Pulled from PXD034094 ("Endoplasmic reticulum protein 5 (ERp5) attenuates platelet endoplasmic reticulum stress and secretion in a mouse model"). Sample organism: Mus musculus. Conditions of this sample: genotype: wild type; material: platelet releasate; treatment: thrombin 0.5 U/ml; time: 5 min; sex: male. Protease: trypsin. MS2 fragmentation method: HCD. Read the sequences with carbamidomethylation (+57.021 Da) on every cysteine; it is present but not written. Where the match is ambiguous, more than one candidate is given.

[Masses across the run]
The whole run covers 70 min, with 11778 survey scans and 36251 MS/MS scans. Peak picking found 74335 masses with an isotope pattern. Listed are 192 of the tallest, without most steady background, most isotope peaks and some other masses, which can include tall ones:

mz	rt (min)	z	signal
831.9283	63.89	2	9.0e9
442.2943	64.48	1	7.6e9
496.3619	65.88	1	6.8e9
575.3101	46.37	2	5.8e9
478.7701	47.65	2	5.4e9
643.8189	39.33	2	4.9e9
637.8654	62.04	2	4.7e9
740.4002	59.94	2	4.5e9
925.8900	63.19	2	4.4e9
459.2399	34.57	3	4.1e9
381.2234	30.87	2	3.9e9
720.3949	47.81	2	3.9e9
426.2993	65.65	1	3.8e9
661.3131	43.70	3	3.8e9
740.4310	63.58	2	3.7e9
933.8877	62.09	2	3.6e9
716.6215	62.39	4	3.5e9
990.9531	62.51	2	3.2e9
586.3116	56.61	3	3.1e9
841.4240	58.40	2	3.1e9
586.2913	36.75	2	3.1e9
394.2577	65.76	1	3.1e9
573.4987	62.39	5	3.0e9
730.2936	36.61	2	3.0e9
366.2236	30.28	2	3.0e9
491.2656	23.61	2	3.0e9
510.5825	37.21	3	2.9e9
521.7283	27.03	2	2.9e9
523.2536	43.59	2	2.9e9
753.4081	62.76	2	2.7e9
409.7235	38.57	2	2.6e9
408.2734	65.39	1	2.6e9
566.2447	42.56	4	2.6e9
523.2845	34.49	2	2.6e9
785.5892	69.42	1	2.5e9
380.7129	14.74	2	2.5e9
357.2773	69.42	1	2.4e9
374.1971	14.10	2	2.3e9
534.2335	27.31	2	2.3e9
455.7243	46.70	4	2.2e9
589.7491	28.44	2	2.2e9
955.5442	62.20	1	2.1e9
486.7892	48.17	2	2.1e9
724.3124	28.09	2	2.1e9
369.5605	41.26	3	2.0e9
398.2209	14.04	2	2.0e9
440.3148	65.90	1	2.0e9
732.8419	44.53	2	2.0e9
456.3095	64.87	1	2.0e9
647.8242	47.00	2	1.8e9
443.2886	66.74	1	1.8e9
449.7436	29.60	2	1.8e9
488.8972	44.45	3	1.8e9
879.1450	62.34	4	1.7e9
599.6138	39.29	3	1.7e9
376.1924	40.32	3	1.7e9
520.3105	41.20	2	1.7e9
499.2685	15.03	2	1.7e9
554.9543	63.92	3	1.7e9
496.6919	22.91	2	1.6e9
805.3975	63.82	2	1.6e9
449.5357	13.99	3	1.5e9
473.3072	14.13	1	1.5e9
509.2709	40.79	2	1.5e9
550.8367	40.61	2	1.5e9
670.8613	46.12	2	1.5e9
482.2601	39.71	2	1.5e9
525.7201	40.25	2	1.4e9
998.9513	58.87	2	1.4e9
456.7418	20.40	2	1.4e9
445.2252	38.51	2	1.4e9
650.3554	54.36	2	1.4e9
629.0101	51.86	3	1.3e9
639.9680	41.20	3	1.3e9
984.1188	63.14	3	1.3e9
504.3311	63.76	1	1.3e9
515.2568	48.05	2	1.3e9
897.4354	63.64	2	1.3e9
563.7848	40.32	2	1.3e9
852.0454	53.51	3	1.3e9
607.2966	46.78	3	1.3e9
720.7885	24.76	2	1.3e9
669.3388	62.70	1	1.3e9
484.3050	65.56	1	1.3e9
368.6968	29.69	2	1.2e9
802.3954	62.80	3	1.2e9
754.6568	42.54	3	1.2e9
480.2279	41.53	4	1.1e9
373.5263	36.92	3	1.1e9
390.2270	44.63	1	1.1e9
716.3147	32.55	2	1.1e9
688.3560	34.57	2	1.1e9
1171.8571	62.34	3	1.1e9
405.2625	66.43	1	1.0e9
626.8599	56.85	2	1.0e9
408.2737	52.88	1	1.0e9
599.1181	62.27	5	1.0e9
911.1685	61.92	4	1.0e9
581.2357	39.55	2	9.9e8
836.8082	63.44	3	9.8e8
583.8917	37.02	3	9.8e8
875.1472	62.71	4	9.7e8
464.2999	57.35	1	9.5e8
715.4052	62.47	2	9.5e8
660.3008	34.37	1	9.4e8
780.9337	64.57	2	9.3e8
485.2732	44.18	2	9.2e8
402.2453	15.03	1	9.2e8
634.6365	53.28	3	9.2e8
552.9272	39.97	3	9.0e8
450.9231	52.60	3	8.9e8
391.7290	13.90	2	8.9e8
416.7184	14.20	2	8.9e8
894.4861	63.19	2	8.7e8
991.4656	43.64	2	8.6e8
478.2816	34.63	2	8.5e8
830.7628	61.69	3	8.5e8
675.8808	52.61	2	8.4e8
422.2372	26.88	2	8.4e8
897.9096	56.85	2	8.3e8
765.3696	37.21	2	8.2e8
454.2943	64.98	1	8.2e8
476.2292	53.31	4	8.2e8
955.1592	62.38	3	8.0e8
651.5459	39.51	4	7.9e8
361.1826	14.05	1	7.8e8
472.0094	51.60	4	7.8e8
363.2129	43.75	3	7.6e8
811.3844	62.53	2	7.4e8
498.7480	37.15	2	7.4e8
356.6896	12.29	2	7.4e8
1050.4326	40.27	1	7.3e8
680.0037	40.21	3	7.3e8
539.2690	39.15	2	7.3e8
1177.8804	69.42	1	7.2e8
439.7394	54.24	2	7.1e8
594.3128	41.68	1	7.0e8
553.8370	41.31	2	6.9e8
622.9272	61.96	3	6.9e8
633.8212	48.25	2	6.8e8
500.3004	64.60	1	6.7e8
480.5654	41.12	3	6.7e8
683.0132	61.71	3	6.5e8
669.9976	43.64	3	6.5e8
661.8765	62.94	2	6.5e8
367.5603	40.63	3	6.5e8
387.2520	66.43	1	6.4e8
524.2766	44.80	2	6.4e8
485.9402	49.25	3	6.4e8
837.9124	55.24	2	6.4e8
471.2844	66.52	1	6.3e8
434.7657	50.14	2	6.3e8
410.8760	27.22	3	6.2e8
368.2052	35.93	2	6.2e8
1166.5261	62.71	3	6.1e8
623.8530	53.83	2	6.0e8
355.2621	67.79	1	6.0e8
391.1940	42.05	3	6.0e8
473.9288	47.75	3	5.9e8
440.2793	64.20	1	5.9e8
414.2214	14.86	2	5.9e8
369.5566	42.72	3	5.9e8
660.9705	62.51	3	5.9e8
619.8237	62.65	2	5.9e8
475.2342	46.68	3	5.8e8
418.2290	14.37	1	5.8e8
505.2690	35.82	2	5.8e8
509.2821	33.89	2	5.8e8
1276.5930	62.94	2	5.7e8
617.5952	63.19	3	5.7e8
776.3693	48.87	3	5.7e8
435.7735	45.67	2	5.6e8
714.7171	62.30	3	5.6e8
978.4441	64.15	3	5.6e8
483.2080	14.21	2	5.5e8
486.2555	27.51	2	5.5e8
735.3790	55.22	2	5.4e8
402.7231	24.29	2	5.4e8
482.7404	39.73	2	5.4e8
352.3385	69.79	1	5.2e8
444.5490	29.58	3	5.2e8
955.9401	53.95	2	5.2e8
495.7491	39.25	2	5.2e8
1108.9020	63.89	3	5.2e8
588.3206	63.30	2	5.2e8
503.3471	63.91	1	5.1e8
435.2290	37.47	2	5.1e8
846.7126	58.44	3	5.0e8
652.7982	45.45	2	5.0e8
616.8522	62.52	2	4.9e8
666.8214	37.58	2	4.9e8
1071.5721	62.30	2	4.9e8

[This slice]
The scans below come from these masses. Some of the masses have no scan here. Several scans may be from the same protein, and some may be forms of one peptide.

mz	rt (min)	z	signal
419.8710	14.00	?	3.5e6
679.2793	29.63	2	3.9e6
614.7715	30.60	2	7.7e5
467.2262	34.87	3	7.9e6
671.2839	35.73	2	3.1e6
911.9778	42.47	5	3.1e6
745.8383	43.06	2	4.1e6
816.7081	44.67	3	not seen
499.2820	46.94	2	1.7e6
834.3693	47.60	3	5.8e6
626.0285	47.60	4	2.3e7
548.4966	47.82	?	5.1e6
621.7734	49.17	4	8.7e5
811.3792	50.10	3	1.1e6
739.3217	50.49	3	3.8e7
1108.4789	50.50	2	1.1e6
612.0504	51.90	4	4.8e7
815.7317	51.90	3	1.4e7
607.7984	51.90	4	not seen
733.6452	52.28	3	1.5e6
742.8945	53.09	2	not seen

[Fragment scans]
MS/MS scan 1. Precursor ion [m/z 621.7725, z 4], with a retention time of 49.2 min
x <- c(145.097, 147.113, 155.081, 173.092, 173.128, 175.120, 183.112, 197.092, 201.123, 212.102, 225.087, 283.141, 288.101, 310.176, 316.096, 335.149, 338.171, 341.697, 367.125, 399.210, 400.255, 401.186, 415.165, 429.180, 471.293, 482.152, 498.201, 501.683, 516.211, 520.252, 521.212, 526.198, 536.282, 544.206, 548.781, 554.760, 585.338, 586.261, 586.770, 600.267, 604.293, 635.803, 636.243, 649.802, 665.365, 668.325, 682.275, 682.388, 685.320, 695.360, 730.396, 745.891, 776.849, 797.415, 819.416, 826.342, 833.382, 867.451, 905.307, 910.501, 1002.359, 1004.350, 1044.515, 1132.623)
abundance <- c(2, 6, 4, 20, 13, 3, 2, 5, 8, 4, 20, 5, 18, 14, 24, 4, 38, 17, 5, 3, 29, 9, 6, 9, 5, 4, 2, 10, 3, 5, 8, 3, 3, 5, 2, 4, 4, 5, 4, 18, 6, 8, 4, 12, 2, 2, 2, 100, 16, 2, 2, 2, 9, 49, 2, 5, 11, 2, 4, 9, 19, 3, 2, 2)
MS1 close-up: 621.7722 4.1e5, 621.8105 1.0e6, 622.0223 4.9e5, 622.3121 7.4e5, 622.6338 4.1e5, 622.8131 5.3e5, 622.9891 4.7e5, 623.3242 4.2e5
Rank 1: ERFPSLHGDCVALPN(-nh3)GDDGECR
P(correct): 70%
Protein: Kininogen-1 (Kng1, O08677), if the peptide is right
Explained peaks: 175.120 y1; 335.149 y2; 521.212 y4; 636.243 y5; 905.307 y8; 1002.359 y9; 501.683 y9²⁺; 867.451 b7; 520.252 b9²⁺; 600.267 b10²⁺; 649.802 b11²⁺; 685.320 b12²⁺

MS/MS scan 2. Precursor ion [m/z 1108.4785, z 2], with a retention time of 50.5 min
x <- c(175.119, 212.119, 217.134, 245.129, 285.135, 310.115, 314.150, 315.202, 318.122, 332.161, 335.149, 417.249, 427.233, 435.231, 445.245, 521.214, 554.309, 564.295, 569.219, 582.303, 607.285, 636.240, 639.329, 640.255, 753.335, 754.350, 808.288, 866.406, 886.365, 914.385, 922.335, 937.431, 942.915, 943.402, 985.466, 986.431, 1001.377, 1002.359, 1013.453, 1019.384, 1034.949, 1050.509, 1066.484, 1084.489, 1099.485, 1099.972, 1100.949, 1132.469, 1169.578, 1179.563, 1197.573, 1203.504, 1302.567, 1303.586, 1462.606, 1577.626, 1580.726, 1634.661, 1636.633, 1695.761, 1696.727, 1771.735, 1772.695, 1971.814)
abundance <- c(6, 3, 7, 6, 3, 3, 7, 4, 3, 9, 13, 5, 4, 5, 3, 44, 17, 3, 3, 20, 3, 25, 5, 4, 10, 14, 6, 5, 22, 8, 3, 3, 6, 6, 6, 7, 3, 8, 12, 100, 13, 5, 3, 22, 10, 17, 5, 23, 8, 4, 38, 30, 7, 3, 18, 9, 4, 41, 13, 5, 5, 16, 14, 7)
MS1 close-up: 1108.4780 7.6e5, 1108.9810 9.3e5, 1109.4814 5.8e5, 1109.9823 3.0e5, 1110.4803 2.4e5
Rank 1: FPSLHGDCVALPNGDDGECR
P(correct): 99%
Protein: Kininogen-1 (Kng1, O08677)
Explained peaks: 175.119 y1; 335.149 y2; 521.214 y4; 636.240 y5; 808.288 y7; 922.335 y8; 1019.384 y9; 1132.469 y10; 1203.504 y11; 1302.567 y12; 1462.606 y13; 1577.626 y14; 1634.661 y15; 1771.735 y16; 886.365 y16²⁺; 942.915 y17²⁺; 1971.814 y18; 986.431 y18²⁺; 1034.949 y19²⁺; 245.129 b2; 332.161 b3; 445.245 b4; 582.303 b5; 639.329 b6; 754.350 b7; 914.385 b8; 1013.453 b9; 1084.489 b10; 1197.573 b11; 1580.726 b15; 1695.761 b16; 318.122 y2-NH3; 1001.377 y9-H2O; 1002.359 y9-NH3; 314.150 b3-H2O; 427.233 b4-H2O; 564.295 b5-H2O; 1066.484 b10-H2O; 1179.563 b11-H2O; 217.134 a2; 417.249 a4; 554.309 a5; 1169.578 a11; 1099.485 prec-H2O²⁺; 1099.972 prec-NH3²⁺; 310.115 HGD internal; 607.285 PSLHGD internal

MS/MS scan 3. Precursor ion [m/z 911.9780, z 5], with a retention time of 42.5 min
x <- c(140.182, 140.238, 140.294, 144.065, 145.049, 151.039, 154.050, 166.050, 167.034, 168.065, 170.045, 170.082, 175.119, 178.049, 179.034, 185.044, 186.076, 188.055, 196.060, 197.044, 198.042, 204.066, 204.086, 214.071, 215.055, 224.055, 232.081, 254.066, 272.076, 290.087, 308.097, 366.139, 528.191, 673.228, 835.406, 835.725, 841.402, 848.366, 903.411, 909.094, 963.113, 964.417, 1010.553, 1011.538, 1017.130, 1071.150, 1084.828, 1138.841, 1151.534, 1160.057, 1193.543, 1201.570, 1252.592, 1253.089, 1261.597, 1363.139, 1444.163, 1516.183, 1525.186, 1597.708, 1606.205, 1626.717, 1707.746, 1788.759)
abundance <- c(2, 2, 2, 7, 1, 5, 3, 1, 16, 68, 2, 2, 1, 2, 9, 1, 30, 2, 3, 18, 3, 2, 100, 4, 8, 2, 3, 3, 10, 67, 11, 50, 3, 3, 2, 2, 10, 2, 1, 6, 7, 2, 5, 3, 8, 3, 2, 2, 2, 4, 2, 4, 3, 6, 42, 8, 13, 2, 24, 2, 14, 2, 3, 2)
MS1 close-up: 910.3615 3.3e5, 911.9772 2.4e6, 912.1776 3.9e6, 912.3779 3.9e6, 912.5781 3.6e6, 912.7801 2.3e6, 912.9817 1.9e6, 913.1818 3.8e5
Rank 1: none found

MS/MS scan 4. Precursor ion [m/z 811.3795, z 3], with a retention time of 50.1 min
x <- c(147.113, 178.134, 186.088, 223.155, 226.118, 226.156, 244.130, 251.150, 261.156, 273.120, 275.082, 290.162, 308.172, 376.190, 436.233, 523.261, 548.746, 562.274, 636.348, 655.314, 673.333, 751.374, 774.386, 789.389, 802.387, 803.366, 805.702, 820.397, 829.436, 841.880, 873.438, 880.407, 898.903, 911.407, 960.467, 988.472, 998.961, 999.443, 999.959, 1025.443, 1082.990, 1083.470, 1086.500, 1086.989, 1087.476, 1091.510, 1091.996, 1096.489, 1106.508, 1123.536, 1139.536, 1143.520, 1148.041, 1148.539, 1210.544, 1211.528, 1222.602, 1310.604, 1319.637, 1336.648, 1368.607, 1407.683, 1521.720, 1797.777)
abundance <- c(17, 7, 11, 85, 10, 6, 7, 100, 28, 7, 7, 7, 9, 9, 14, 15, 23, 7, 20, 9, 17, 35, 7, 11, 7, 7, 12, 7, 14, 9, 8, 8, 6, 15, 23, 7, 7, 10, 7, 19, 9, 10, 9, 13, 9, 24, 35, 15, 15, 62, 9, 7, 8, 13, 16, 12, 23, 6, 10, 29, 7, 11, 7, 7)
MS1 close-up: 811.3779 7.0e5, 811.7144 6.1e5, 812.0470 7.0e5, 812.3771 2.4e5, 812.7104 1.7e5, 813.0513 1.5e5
Rank 1: HLGQSLDCNANVYMRPWENK
P(correct): 99%
Protein: Kininogen-1 (Kng1, O08677)
Explained peaks: 147.113 y1; 261.156 y2; 673.333 y5; 829.436 y6; 960.467 y7; 1123.536 y8; 562.274 y8²⁺; 1222.602 y9; 1336.648 y10; 1407.683 y11; 1521.720 y12; 898.903 y14²⁺; 998.961 y16²⁺; 1091.510 y18²⁺; 1148.041 y19²⁺; 251.150 b2; 308.172 b3; 436.233 b4; 523.261 b5; 636.348 b6; 751.374 b7; 376.190 b7²⁺; 911.407 b8; 1025.443 b9; 1096.489 b10; 548.746 b10²⁺; 1210.544 b11; 655.314 b12²⁺; 880.407 b15²⁺; 1086.500 b18²⁺; 1143.520 b19²⁺; 244.130 y2-NH3; 1106.508 y8-NH3; 1319.637 y10-NH3; 1082.990 y18-NH3²⁺; 1139.536 y19-NH3²⁺; 290.162 b3-H2O; 223.155 a2; 805.702 prec-NH3³⁺; 186.088 GQ internal; 273.120 GQS internal; 275.082 CN internal; 1148.539 y19²⁺ M+1

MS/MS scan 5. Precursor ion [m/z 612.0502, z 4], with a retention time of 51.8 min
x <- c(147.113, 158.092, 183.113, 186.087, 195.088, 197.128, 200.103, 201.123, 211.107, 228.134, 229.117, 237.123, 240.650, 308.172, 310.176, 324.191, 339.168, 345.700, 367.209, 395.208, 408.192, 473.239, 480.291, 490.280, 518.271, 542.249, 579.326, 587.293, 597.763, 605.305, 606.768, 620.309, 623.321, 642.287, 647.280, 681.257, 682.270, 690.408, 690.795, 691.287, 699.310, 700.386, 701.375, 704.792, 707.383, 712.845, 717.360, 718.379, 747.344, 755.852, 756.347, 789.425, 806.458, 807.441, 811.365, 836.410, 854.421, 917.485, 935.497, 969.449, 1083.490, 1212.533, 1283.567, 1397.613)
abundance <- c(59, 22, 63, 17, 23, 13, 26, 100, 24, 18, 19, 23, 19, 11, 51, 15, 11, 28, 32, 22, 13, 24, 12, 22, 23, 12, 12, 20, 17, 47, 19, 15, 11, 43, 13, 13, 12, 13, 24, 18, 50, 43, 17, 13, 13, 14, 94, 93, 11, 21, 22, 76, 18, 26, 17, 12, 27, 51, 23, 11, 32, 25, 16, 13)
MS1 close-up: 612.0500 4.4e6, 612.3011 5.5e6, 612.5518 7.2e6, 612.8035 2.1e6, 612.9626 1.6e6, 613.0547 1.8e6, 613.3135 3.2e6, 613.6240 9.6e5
Rank 1: EVLGHSIAQLNAENDHPFYYK
P(correct): 99%
Protein: Kininogen-1 (Kng1, O08677)
Explained peaks: 147.113 y1; 310.176 y2; 473.239 y3; 237.123 y3²⁺; 620.309 y4; 717.360 y5; 854.421 y6; 969.449 y7; 1083.490 y8; 542.249 y8²⁺; 1212.533 y9; 606.768 y9²⁺; 1283.567 y10; 642.287 y10²⁺; 1397.613 y11; 699.310 y11²⁺; 755.852 y12²⁺; 229.117 b2; 623.321 b6; 807.441 b8; 935.497 b9; 597.763 y9-H2O²⁺; 690.795 y11-NH3²⁺; 747.344 y12-NH3²⁺; 811.365 y13-NH3²⁺; 211.107 b2-H2O; 324.191 b3-H2O; 518.271 b5-H2O; 605.305 b6-H2O; 789.425 b8-H2O; 917.485 b9-H2O; 201.123 a2; 158.092 NA-CO internal; 186.087 NA internal; 195.088 GH internal; 200.103 AQ internal; 228.134 LN internal; 308.172 LGH internal; 408.192 PFY internal; 756.347 y12²⁺ M+1

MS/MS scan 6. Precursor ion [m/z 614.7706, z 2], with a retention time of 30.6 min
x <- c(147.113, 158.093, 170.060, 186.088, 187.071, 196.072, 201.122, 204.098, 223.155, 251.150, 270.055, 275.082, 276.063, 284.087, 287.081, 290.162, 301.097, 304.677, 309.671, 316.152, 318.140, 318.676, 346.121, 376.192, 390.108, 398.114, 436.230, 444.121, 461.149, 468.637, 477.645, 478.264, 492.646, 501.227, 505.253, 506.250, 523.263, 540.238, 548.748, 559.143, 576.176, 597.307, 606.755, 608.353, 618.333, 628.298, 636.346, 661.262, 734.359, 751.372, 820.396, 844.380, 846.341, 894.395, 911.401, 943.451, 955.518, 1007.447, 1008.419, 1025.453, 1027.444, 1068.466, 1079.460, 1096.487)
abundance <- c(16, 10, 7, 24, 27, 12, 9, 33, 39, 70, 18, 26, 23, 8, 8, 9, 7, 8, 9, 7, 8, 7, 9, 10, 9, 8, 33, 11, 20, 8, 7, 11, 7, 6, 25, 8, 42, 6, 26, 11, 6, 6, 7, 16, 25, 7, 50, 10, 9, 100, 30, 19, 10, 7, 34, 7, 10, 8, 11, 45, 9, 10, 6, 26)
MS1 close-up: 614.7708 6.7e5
Relative to scan 4, this peptide measures about 1203.59 Da lighter. The peaks in common include that scan's b5, b6, b7, b7²⁺, b8, b9, b10 and b10²⁺. Shifted by that mass: that scan's y11 to 204.098 (y2 here).
Rank 1: HLGQSLDCNAN
P(correct): 99%
Protein: Kininogen-1 (Kng1, O08677)
Explained peaks: 204.098 y2; 318.140 y3; 251.150 b2; 436.230 b4; 523.263 b5; 636.346 b6; 318.676 b6²⁺; 751.372 b7; 376.192 b7²⁺; 911.401 b8; 1025.453 b9; 1096.487 b10; 548.748 b10²⁺; 186.088 y2-H2O; 187.071 y2-NH3; 461.149 y4-NH3; 576.176 y5-NH3; 290.162 b3-H2O; 505.253 b5-H2O; 618.333 b6-H2O; 309.671 b6-H2O²⁺; 1007.447 b9-H2O; 1008.419 b9-NH3; 1079.460 b10-NH3; 540.238 b10-NH3²⁺; 223.155 a2; 608.353 a6; 201.122 SL internal; 275.082 CN internal; 276.063 DC internal; 316.152 SLD internal; 390.108 DCN internal

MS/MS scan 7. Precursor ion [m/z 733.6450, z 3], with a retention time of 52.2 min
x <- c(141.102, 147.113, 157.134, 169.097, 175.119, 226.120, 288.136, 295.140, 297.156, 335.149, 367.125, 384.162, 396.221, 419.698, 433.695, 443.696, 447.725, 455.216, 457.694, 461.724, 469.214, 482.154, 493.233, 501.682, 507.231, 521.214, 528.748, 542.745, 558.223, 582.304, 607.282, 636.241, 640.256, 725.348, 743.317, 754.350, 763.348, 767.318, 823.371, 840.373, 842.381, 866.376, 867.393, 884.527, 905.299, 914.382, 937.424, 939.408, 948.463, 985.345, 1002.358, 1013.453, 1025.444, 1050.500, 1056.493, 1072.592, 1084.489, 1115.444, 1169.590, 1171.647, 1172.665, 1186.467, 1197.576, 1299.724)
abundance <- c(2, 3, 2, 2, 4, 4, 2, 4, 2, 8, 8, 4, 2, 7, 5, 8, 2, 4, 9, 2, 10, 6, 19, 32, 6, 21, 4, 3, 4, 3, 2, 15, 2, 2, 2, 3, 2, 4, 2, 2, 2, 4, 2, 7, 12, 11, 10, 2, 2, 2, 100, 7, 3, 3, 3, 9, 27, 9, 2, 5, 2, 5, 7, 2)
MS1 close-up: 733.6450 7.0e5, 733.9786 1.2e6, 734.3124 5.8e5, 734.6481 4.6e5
Against scan 2, this peptide measures about 17.03 Da lighter. Recurring here: that scan's b8, b9, b10, b11, y1, y2, y4 and y5. Shifted by that mass: scan 2's y8 to 905.299, y9 to 1002.358, y10 to 1115.444, y11 to 1186.467.
Rank 1: FPSLHGDCVALPN(-nh3)GDDGECR
P(correct): 70%
Protein: Kininogen-1 (Kng1, O08677), if the peptide is right
Explained peaks: 175.119 y1; 335.149 y2; 521.214 y4; 636.241 y5; 905.299 y8; 1002.358 y9; 501.682 y9²⁺; 1115.444 y10; 558.223 y10²⁺; 1186.467 y11; 582.304 b5; 754.350 b7; 914.382 b8; 457.694 b8²⁺; 1013.453 b9; 507.231 b9²⁺; 1084.489 b10; 542.745 b10²⁺; 1197.576 b11; 1056.493 a10; 367.125 PN(-nh3)GD internal; 482.154 PN(-nh3)GDD internal; 607.282 PSLHGD internal

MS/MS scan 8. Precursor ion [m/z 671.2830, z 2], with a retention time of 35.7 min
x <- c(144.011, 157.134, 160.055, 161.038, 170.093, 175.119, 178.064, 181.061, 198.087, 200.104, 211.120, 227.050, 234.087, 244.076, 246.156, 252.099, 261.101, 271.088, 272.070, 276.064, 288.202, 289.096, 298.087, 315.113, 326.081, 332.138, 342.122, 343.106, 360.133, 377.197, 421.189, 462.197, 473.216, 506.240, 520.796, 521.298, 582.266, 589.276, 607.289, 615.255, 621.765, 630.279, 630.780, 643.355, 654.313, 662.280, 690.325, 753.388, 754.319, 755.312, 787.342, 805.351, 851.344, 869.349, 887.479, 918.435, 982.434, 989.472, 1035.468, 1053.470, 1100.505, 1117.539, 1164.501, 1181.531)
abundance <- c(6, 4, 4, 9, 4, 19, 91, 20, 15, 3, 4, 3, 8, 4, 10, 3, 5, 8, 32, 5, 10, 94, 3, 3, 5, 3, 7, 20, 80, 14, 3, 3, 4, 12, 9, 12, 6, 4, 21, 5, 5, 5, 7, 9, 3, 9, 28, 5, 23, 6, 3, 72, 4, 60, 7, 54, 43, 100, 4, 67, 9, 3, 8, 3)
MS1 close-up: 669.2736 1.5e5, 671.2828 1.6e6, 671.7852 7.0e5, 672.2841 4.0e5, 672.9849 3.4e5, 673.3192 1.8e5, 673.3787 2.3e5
Rank 1: CQALDM(ox)TEMAR
P(correct): 99%
Protein: Kininogen-1 (Kng1, O08677)
Explained peaks: 175.119 y1; 246.156 y2; 377.197 y3; 506.240 y4; 607.289 y5; 754.319 y6; 869.349 y7; 982.434 y8; 1053.470 y9; 1181.531 y10; 289.096 b2; 360.133 b3; 473.216 b4; 589.276 y5-H2O; 690.325 y6-CH4SO; 805.351 y7-CH4SO; 851.344 y7-H2O; 918.435 y8-CH4SO; 989.472 y9-CH4SO; 1035.468 y9-H2O; 1164.501 y10-NH3; 582.266 y10-H2O²⁺; 271.088 b2-H2O; 272.070 b2-NH3; 342.122 b3-H2O; 343.106 b3-NH3; 261.101 a2; 332.138 a3; 662.280 prec-H2O²⁺; 200.104 QA internal

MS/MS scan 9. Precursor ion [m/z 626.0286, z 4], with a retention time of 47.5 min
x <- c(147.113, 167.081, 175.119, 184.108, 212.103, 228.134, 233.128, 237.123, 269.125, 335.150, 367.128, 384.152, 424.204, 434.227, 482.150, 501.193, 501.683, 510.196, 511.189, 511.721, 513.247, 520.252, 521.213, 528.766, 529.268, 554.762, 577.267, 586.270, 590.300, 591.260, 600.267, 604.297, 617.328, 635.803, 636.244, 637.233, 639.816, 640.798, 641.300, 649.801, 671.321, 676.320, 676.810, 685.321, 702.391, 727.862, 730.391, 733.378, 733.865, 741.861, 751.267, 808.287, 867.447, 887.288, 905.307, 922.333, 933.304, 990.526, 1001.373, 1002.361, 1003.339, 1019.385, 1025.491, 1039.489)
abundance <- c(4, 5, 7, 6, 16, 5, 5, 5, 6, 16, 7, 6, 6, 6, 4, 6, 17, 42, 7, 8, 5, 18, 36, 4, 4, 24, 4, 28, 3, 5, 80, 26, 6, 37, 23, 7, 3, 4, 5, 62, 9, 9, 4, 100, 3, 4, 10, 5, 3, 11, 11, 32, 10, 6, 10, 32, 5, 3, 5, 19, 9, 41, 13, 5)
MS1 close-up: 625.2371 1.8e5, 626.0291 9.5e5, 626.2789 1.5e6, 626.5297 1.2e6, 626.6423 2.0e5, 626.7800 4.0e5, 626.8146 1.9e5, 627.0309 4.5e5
Relative to scan 2, the neutral mass is about 285.14 Da heavier. The peaks in common include scan 2's y1, y2, y4, y5, y7, y8 and y9. Shifted by that mass: scan 2's b4 to 730.391 (b6 here), b5 to 867.447 (b7 here), b7 to 1039.489 (b9 here).
Rank 1: ERFPSLHGDCVALPNGDDGECR
P(correct): 99%
Protein: Kininogen-1 (Kng1, O08677)
Explained peaks: 175.119 y1; 335.150 y2; 521.213 y4; 636.244 y5; 751.267 y6; 808.287 y7; 922.333 y8; 1019.385 y9; 510.196 y9²⁺; 730.391 b6; 867.447 b7; 434.227 b7²⁺; 1039.489 b9; 520.252 b9²⁺; 600.267 b10²⁺; 649.801 b11²⁺; 685.321 b12²⁺; 741.861 b13²⁺; 367.128 y6-H2O²⁺; 905.307 y8-NH3; 1001.373 y9-H2O; 1002.361 y9-NH3; 501.193 y9-H2O²⁺; 501.683 y9-NH3²⁺; 269.125 b2-NH3; 513.247 b4-NH3; 591.260 b10-H2O²⁺; 640.798 b11-H2O²⁺; 676.320 b12-H2O²⁺; 676.810 b12-NH3²⁺; 702.391 a6; 184.108 PN-CO internal; 212.103 PN internal; 384.152 PNGD internal; 641.300 b11-H2O²⁺ M+1

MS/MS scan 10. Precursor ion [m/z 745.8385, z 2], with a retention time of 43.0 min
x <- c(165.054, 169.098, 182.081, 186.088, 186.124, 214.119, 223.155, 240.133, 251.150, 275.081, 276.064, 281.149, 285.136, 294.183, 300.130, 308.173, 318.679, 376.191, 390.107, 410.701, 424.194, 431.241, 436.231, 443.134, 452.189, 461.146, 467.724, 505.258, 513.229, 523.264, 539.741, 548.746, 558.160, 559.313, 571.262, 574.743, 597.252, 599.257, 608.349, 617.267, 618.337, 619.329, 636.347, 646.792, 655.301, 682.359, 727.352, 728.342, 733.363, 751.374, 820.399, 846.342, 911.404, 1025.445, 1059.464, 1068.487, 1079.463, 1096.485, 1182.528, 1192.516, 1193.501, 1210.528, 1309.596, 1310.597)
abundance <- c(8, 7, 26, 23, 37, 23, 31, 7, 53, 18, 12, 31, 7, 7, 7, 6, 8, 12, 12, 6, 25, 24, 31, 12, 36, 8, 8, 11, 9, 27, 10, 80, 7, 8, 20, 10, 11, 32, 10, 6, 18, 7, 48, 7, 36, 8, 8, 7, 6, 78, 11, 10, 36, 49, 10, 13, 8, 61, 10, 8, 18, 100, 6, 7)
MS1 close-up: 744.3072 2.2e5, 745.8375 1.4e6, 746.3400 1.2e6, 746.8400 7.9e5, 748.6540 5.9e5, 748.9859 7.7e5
Against scan 6, this peptide measures about 262.14 Da heavier. Shared peaks include scan 6's b6, b6²⁺, b7, b7²⁺, b8, b9, b10 and b10²⁺.
Rank 1: HLGQSLDCNANVY
P(correct): 99%
Protein: Kininogen-1 (Kng1, O08677)
Explained peaks: 182.081 y1; 281.149 y2; 251.150 b2; 308.173 b3; 436.231 b4; 523.264 b5; 636.347 b6; 318.679 b6²⁺; 751.374 b7; 376.191 b7²⁺; 911.404 b8; 1025.445 b9; 513.229 b9²⁺; 1096.485 b10; 548.746 b10²⁺; 1210.528 b11; 1309.596 b12; 655.301 b12²⁺; 505.258 b5-H2O; 618.337 b6-H2O; 733.363 b7-H2O; 1079.463 b10-NH3; 539.741 b10-H2O²⁺; 1192.516 b11-H2O; 1193.501 b11-NH3; 597.252 b11-NH3²⁺; 646.792 b12-NH3²⁺; 223.155 a2; 608.349 a6; 1068.487 a10; 1182.528 a11; 186.088 GQ internal; 186.124 NV-CO internal; 214.119 NV internal; 275.081 CN internal; 276.064 DC internal; 300.130 NAN internal; 390.107 DCN internal; 461.146 DCNA internal; 1310.597 b12 M+1

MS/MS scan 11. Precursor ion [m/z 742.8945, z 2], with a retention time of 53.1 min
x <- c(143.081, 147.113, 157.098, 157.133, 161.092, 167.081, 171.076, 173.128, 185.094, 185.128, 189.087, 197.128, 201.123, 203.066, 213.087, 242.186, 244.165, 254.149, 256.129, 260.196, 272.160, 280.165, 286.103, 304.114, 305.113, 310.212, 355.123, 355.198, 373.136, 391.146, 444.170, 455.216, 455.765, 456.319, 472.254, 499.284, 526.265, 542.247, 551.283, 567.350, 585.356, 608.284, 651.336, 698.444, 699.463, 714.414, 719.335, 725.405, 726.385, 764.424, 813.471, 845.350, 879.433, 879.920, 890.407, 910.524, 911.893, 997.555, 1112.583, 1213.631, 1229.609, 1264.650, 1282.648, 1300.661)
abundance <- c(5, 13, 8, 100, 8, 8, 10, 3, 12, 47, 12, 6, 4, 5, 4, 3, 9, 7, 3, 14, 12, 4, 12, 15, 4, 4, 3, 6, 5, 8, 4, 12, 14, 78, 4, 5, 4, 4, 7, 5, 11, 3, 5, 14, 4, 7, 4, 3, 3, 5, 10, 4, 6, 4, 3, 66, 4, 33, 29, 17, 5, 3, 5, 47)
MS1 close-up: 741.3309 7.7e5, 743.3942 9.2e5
Rank 1: AISTDSPDLEPVLK
P(correct): 99%
Protein: Kininogen-1 (Kng1, O08677)
Explained peaks: 147.113 y1; 260.196 y2; 456.319 y4; 585.356 y5; 698.444 y6; 813.471 y7; 910.524 y8; 455.765 y8²⁺; 997.555 y9; 499.284 y9²⁺; 1112.583 y10; 1213.631 y11; 1300.661 y12; 185.128 b2; 272.160 b3; 242.186 y2-H2O; 567.350 y5-H2O; 1282.648 y12-H2O; 254.149 b3-H2O; 355.198 b4-H2O; 157.133 a2; 244.165 a3; 157.098 SP-CO internal; 161.092 ST-CO internal; 167.081 SP-H2O internal; 171.076 ST-H2O internal; 173.128 IS-CO internal; 185.094 SP internal; 189.087 ST internal; 197.128 PV internal; 201.123 IS internal; 203.066 DS internal; 213.087 PD internal; 286.103 STD-H2O internal; 304.114 STD internal; 310.212 PVL internal; 391.146 STDS internal; 455.216 PDLE internal; 651.336 PDLEPV internal

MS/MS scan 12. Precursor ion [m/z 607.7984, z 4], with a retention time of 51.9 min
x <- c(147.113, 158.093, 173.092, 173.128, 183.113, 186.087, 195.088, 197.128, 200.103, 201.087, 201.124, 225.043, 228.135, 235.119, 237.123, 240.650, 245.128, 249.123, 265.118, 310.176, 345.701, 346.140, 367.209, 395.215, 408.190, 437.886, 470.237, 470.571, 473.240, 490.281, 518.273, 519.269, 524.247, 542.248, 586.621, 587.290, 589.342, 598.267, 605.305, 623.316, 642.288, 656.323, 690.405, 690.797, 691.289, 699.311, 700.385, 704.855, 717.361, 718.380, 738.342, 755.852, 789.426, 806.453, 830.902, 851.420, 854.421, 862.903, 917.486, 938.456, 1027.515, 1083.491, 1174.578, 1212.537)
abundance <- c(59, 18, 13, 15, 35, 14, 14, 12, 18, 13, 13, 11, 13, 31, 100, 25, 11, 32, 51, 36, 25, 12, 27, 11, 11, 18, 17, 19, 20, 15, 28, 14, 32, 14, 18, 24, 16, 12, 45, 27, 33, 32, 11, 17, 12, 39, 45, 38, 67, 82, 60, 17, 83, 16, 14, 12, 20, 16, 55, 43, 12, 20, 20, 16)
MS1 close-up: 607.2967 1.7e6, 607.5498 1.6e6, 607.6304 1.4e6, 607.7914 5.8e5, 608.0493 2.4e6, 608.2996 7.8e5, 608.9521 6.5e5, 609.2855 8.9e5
Rank 1: EVLGHSIAQ(-nh3)LNAENDHPFYYK
P(correct): 20%
Other contenders: EVLGHSIAQLN(-nh3)AENDHPFYYK, 20%
Protein: Kininogen-1 (Kng1, O08677), if the peptide is right
Explained peaks, assuming the first: 147.113 y1; 310.176 y2; 473.240 y3; 237.123 y3²⁺; 717.361 y5; 854.421 y6; 1083.491 y8; 542.248 y8²⁺; 1212.537 y9; 642.288 y10²⁺; 699.311 y11²⁺; 755.852 y12²⁺; 623.316 b6; 690.797 y11-NH3²⁺; 518.273 b5-H2O; 605.305 b6-H2O; 789.426 b8-H2O; 395.215 b8-H2O²⁺; 201.124 a2; 158.093 NA-CO internal; 173.092 AE-CO internal; 186.087 NA internal; 195.088 GH internal; 201.087 AE internal; 228.135 LN internal; 235.119 HP internal; 245.128 PF internal; 408.190 PFY internal

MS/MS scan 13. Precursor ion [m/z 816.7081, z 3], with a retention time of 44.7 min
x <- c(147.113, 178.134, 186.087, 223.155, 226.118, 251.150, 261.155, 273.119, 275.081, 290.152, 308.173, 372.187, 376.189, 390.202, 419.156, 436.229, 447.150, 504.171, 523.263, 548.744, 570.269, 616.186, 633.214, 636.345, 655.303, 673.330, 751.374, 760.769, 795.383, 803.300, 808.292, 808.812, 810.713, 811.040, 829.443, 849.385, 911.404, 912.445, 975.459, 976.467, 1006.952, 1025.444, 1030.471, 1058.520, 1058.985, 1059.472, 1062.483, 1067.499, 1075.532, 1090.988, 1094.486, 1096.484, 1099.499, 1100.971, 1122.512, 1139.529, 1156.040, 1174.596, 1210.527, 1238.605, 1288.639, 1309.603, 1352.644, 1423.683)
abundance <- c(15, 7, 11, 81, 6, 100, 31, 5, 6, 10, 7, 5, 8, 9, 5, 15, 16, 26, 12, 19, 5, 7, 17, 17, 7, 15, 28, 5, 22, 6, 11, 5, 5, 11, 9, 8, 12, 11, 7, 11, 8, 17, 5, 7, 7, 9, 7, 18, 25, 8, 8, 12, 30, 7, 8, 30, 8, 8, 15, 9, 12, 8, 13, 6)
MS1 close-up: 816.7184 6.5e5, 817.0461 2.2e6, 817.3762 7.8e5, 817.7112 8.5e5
Relative to scan 4, the neutral mass is about 15.99 Da heavier. The peaks in common include scan 4's b10, b10²⁺, b11, b12²⁺, y1, y2, y5 and y6. Shifted by that mass, divided by the ion's charge: scan 4's b18²⁺ to 1094.486, y7 to 976.467, y8 to 1139.529, y8²⁺ to 570.269, y9 to 1238.605.
Rank 1: HLGQSLDCNANVYM(ox)RPWENK
P(correct): 99%
Protein: Kininogen-1 (Kng1, O08677)
Explained peaks: 147.113 y1; 261.155 y2; 390.202 y3; 673.330 y5; 829.443 y6; 976.467 y7; 1139.529 y8; 570.269 y8²⁺; 1238.605 y9; 1352.644 y10; 1423.683 y11; 849.385 y13²⁺; 1006.952 y16²⁺; 1099.499 y18²⁺; 1156.040 y19²⁺; 251.150 b2; 308.173 b3; 436.229 b4; 523.263 b5; 636.345 b6; 751.374 b7; 376.189 b7²⁺; 911.404 b8; 1025.444 b9; 1096.484 b10; 548.744 b10²⁺; 1210.527 b11; 1309.603 b12; 655.303 b12²⁺; 1094.486 b18²⁺; 372.187 y3-H2O; 1075.532 y8-CH4SO; 1122.512 y8-NH3; 1174.596 y9-CH4SO; 1288.639 y10-CH4SO; 1062.483 y17-NH3²⁺; 1067.499 y18-CH4SO²⁺; 1090.988 y18-NH3²⁺; 223.155 a2; 795.383 prec-CH4SO³⁺; 810.713 prec-H2O³⁺; 811.040 prec-NH3³⁺; 186.087 GQ internal; 273.119 GQS internal; 275.081 CN internal

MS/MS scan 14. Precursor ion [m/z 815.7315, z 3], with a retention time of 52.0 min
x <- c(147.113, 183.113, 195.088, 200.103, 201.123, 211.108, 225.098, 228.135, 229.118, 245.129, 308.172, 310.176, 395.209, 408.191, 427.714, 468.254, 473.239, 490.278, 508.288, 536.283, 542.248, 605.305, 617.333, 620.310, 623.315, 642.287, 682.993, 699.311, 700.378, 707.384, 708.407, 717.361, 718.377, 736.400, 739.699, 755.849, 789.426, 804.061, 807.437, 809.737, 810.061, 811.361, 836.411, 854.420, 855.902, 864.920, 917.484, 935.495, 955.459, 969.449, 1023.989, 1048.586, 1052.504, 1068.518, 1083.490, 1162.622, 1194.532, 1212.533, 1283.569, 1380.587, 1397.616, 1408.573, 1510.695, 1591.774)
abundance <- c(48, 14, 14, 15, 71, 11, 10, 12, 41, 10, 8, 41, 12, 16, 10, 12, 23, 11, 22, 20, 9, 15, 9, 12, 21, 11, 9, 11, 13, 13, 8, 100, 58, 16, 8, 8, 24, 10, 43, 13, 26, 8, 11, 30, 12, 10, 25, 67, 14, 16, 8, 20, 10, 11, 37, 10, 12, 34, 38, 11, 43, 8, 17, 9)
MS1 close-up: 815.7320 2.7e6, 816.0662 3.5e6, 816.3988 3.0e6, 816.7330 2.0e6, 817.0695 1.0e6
Same neutral mass as scan 5, at another charge and at about the same time. The peaks in common include scan 5's y8, y8²⁺, y9, y10, y10²⁺, y11, y11²⁺ and y12²⁺.
Rank 1: EVLGHSIAQLNAENDHPFYYK
P(correct): 99%
Protein: Kininogen-1 (Kng1, O08677)
Explained peaks: 147.113 y1; 310.176 y2; 473.239 y3; 620.310 y4; 717.361 y5; 854.420 y6; 427.714 y6²⁺; 969.449 y7; 1083.490 y8; 542.248 y8²⁺; 1212.533 y9; 1283.569 y10; 642.287 y10²⁺; 1397.616 y11; 699.311 y11²⁺; 1510.695 y12; 755.849 y12²⁺; 955.459 y16²⁺; 1023.989 y17²⁺; 1052.504 y18²⁺; 739.699 y19³⁺; 229.118 b2; 536.283 b5; 623.315 b6; 736.400 b7; 807.437 b8; 935.495 b9; 468.254 b9²⁺; 1048.586 b10; 1162.622 b11; 617.333 b12²⁺; 1591.774 b15; 864.920 b16²⁺; 1068.518 b19²⁺; 1194.532 y9-H2O; 1380.587 y11-NH3; 811.361 y13-NH3²⁺; 211.108 b2-H2O; 605.305 b6-H2O; 789.426 b8-H2O; 917.484 b9-H2O; 201.123 a2; 508.288 a5; 708.407 a7; 809.737 prec-H2O³⁺; 810.061 prec-NH3³⁺; 195.088 GH internal; 200.103 AQ internal; 225.098 HS internal; 228.135 LN internal; 245.129 PF internal; 308.172 LGH internal; 408.191 PFY internal

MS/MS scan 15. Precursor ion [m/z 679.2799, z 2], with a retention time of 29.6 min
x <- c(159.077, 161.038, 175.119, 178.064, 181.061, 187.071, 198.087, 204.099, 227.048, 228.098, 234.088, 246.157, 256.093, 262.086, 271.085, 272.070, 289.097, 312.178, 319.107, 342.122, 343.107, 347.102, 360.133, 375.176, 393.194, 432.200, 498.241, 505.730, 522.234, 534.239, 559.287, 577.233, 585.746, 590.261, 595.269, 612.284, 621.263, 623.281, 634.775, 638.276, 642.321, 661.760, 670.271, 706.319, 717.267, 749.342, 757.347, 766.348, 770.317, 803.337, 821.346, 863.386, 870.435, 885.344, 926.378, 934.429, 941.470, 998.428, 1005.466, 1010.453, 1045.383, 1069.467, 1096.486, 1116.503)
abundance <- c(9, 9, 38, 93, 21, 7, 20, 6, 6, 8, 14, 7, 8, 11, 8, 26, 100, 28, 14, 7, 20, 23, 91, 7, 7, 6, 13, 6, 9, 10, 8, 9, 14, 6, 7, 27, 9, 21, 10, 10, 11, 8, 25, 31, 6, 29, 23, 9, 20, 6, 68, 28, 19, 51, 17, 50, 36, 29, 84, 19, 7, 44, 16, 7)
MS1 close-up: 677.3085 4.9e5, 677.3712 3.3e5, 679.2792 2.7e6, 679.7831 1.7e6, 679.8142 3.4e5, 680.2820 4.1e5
Relative to scan 8, this peptide measures about 15.99 Da heavier. Recurring here: that scan's b2, b3, y1 and y2. Moved by the same mass: that scan's y3 to 393.194, y4 to 522.234, y5 to 623.281, y6 to 770.317, y7 to 885.344.
Rank 1: CQALDM(ox)TEM(ox)AR
P(correct): 99%
Protein: Kininogen-1 (Kng1, O08677)
Explained peaks: 175.119 y1; 246.157 y2; 393.194 y3; 522.234 y4; 623.281 y5; 770.317 y6; 885.344 y7; 998.428 y8; 1069.467 y9; 289.097 b2; 360.133 b3; 559.287 y5-CH4SO; 706.319 y6-CH4SO; 821.346 y7-CH4SO; 934.429 y8-CH4SO; 1005.466 y9-CH4SO; 590.261 y10-H2O²⁺; 271.085 b2-H2O; 272.070 b2-NH3; 342.122 b3-H2O; 343.107 b3-NH3; 717.267 b6-H2O; 670.271 prec-H2O²⁺

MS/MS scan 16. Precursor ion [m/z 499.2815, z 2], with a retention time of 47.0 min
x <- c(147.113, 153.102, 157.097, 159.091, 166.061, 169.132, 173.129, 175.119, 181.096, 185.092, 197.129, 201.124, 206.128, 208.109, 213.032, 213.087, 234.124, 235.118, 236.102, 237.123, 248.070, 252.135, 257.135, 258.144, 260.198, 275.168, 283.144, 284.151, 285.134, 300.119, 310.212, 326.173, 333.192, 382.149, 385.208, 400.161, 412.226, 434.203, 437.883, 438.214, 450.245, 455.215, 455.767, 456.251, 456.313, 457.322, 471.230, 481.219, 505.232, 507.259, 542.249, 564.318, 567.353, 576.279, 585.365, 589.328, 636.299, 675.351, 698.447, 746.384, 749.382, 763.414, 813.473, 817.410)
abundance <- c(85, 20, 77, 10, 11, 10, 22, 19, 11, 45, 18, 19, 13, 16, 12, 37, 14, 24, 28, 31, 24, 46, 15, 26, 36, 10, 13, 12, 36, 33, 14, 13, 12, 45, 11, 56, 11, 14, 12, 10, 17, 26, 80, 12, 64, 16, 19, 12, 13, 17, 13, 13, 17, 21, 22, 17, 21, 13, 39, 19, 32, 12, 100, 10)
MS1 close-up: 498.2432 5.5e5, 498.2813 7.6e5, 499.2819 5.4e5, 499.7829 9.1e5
Compared with scan 11, the neutral mass is about 487.23 Da lighter. Recurring here: scan 11's y1, y2, y5, y6, y7 and y8²⁺.
Rank 1: SPDLEPVLK
P(correct): 99%
Protein: Kininogen-1 (Kng1, O08677)
Explained peaks: 147.113 y1; 260.198 y2; 585.365 y5; 698.447 y6; 813.473 y7; 455.767 y8²⁺; 185.092 b2; 300.119 b3; 542.249 b5; 567.353 y5-H2O; 157.097 a2; 310.212 PVL internal; 326.173 PDL internal; 455.215 PDLE internal

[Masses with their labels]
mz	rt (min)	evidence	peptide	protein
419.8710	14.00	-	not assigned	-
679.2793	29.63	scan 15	CQALDM(ox)TEM(ox)AR	Kng1
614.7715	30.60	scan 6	HLGQSLDCNAN	Kng1
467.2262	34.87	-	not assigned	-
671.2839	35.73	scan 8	CQALDM(ox)TEMAR	Kng1
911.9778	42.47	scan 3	not assigned	-
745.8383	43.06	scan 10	HLGQSLDCNANVY	Kng1
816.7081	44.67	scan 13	HLGQSLDCNANVYM(ox)RPWENK	Kng1
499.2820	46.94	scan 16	SPDLEPVLK	Kng1
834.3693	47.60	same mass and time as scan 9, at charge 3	ERFPSLHGDCVALPNGDDGECR	Kng1
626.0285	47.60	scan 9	ERFPSLHGDCVALPNGDDGECR	Kng1
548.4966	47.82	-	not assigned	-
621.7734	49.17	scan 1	ERFPSLHGDCVALPN(-nh3)GDDGECR (uncertain)	Kng1, if the peptide is right
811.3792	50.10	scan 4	HLGQSLDCNANVYMRPWENK	Kng1
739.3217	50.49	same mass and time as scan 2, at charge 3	FPSLHGDCVALPNGDDGECR	Kng1
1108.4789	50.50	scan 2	FPSLHGDCVALPNGDDGECR	Kng1
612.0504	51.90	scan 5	EVLGHSIAQLNAENDHPFYYK	Kng1
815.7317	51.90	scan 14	EVLGHSIAQLNAENDHPFYYK	Kng1
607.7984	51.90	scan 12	EVLGHSIAQ(-nh3)LNAENDHPFYYK (only a guess)	Kng1, if the peptide is right
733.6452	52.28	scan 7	FPSLHGDCVALPN(-nh3)GDDGECR (uncertain)	Kng1, if the peptide is right
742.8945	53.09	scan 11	AISTDSPDLEPVLK	Kng1

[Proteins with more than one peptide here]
- Scans 2, 4, 5, 6, 8, 9, 10, 11, 13, 14, 15 and 16: 9 peptides of Kininogen-1 (Kng1, O08677). These scans cover residues 147-160, 208-229, 279-299, 343-362 and 369-379 of its 661 residues. Scans 1, 7 and 12 may belong here too.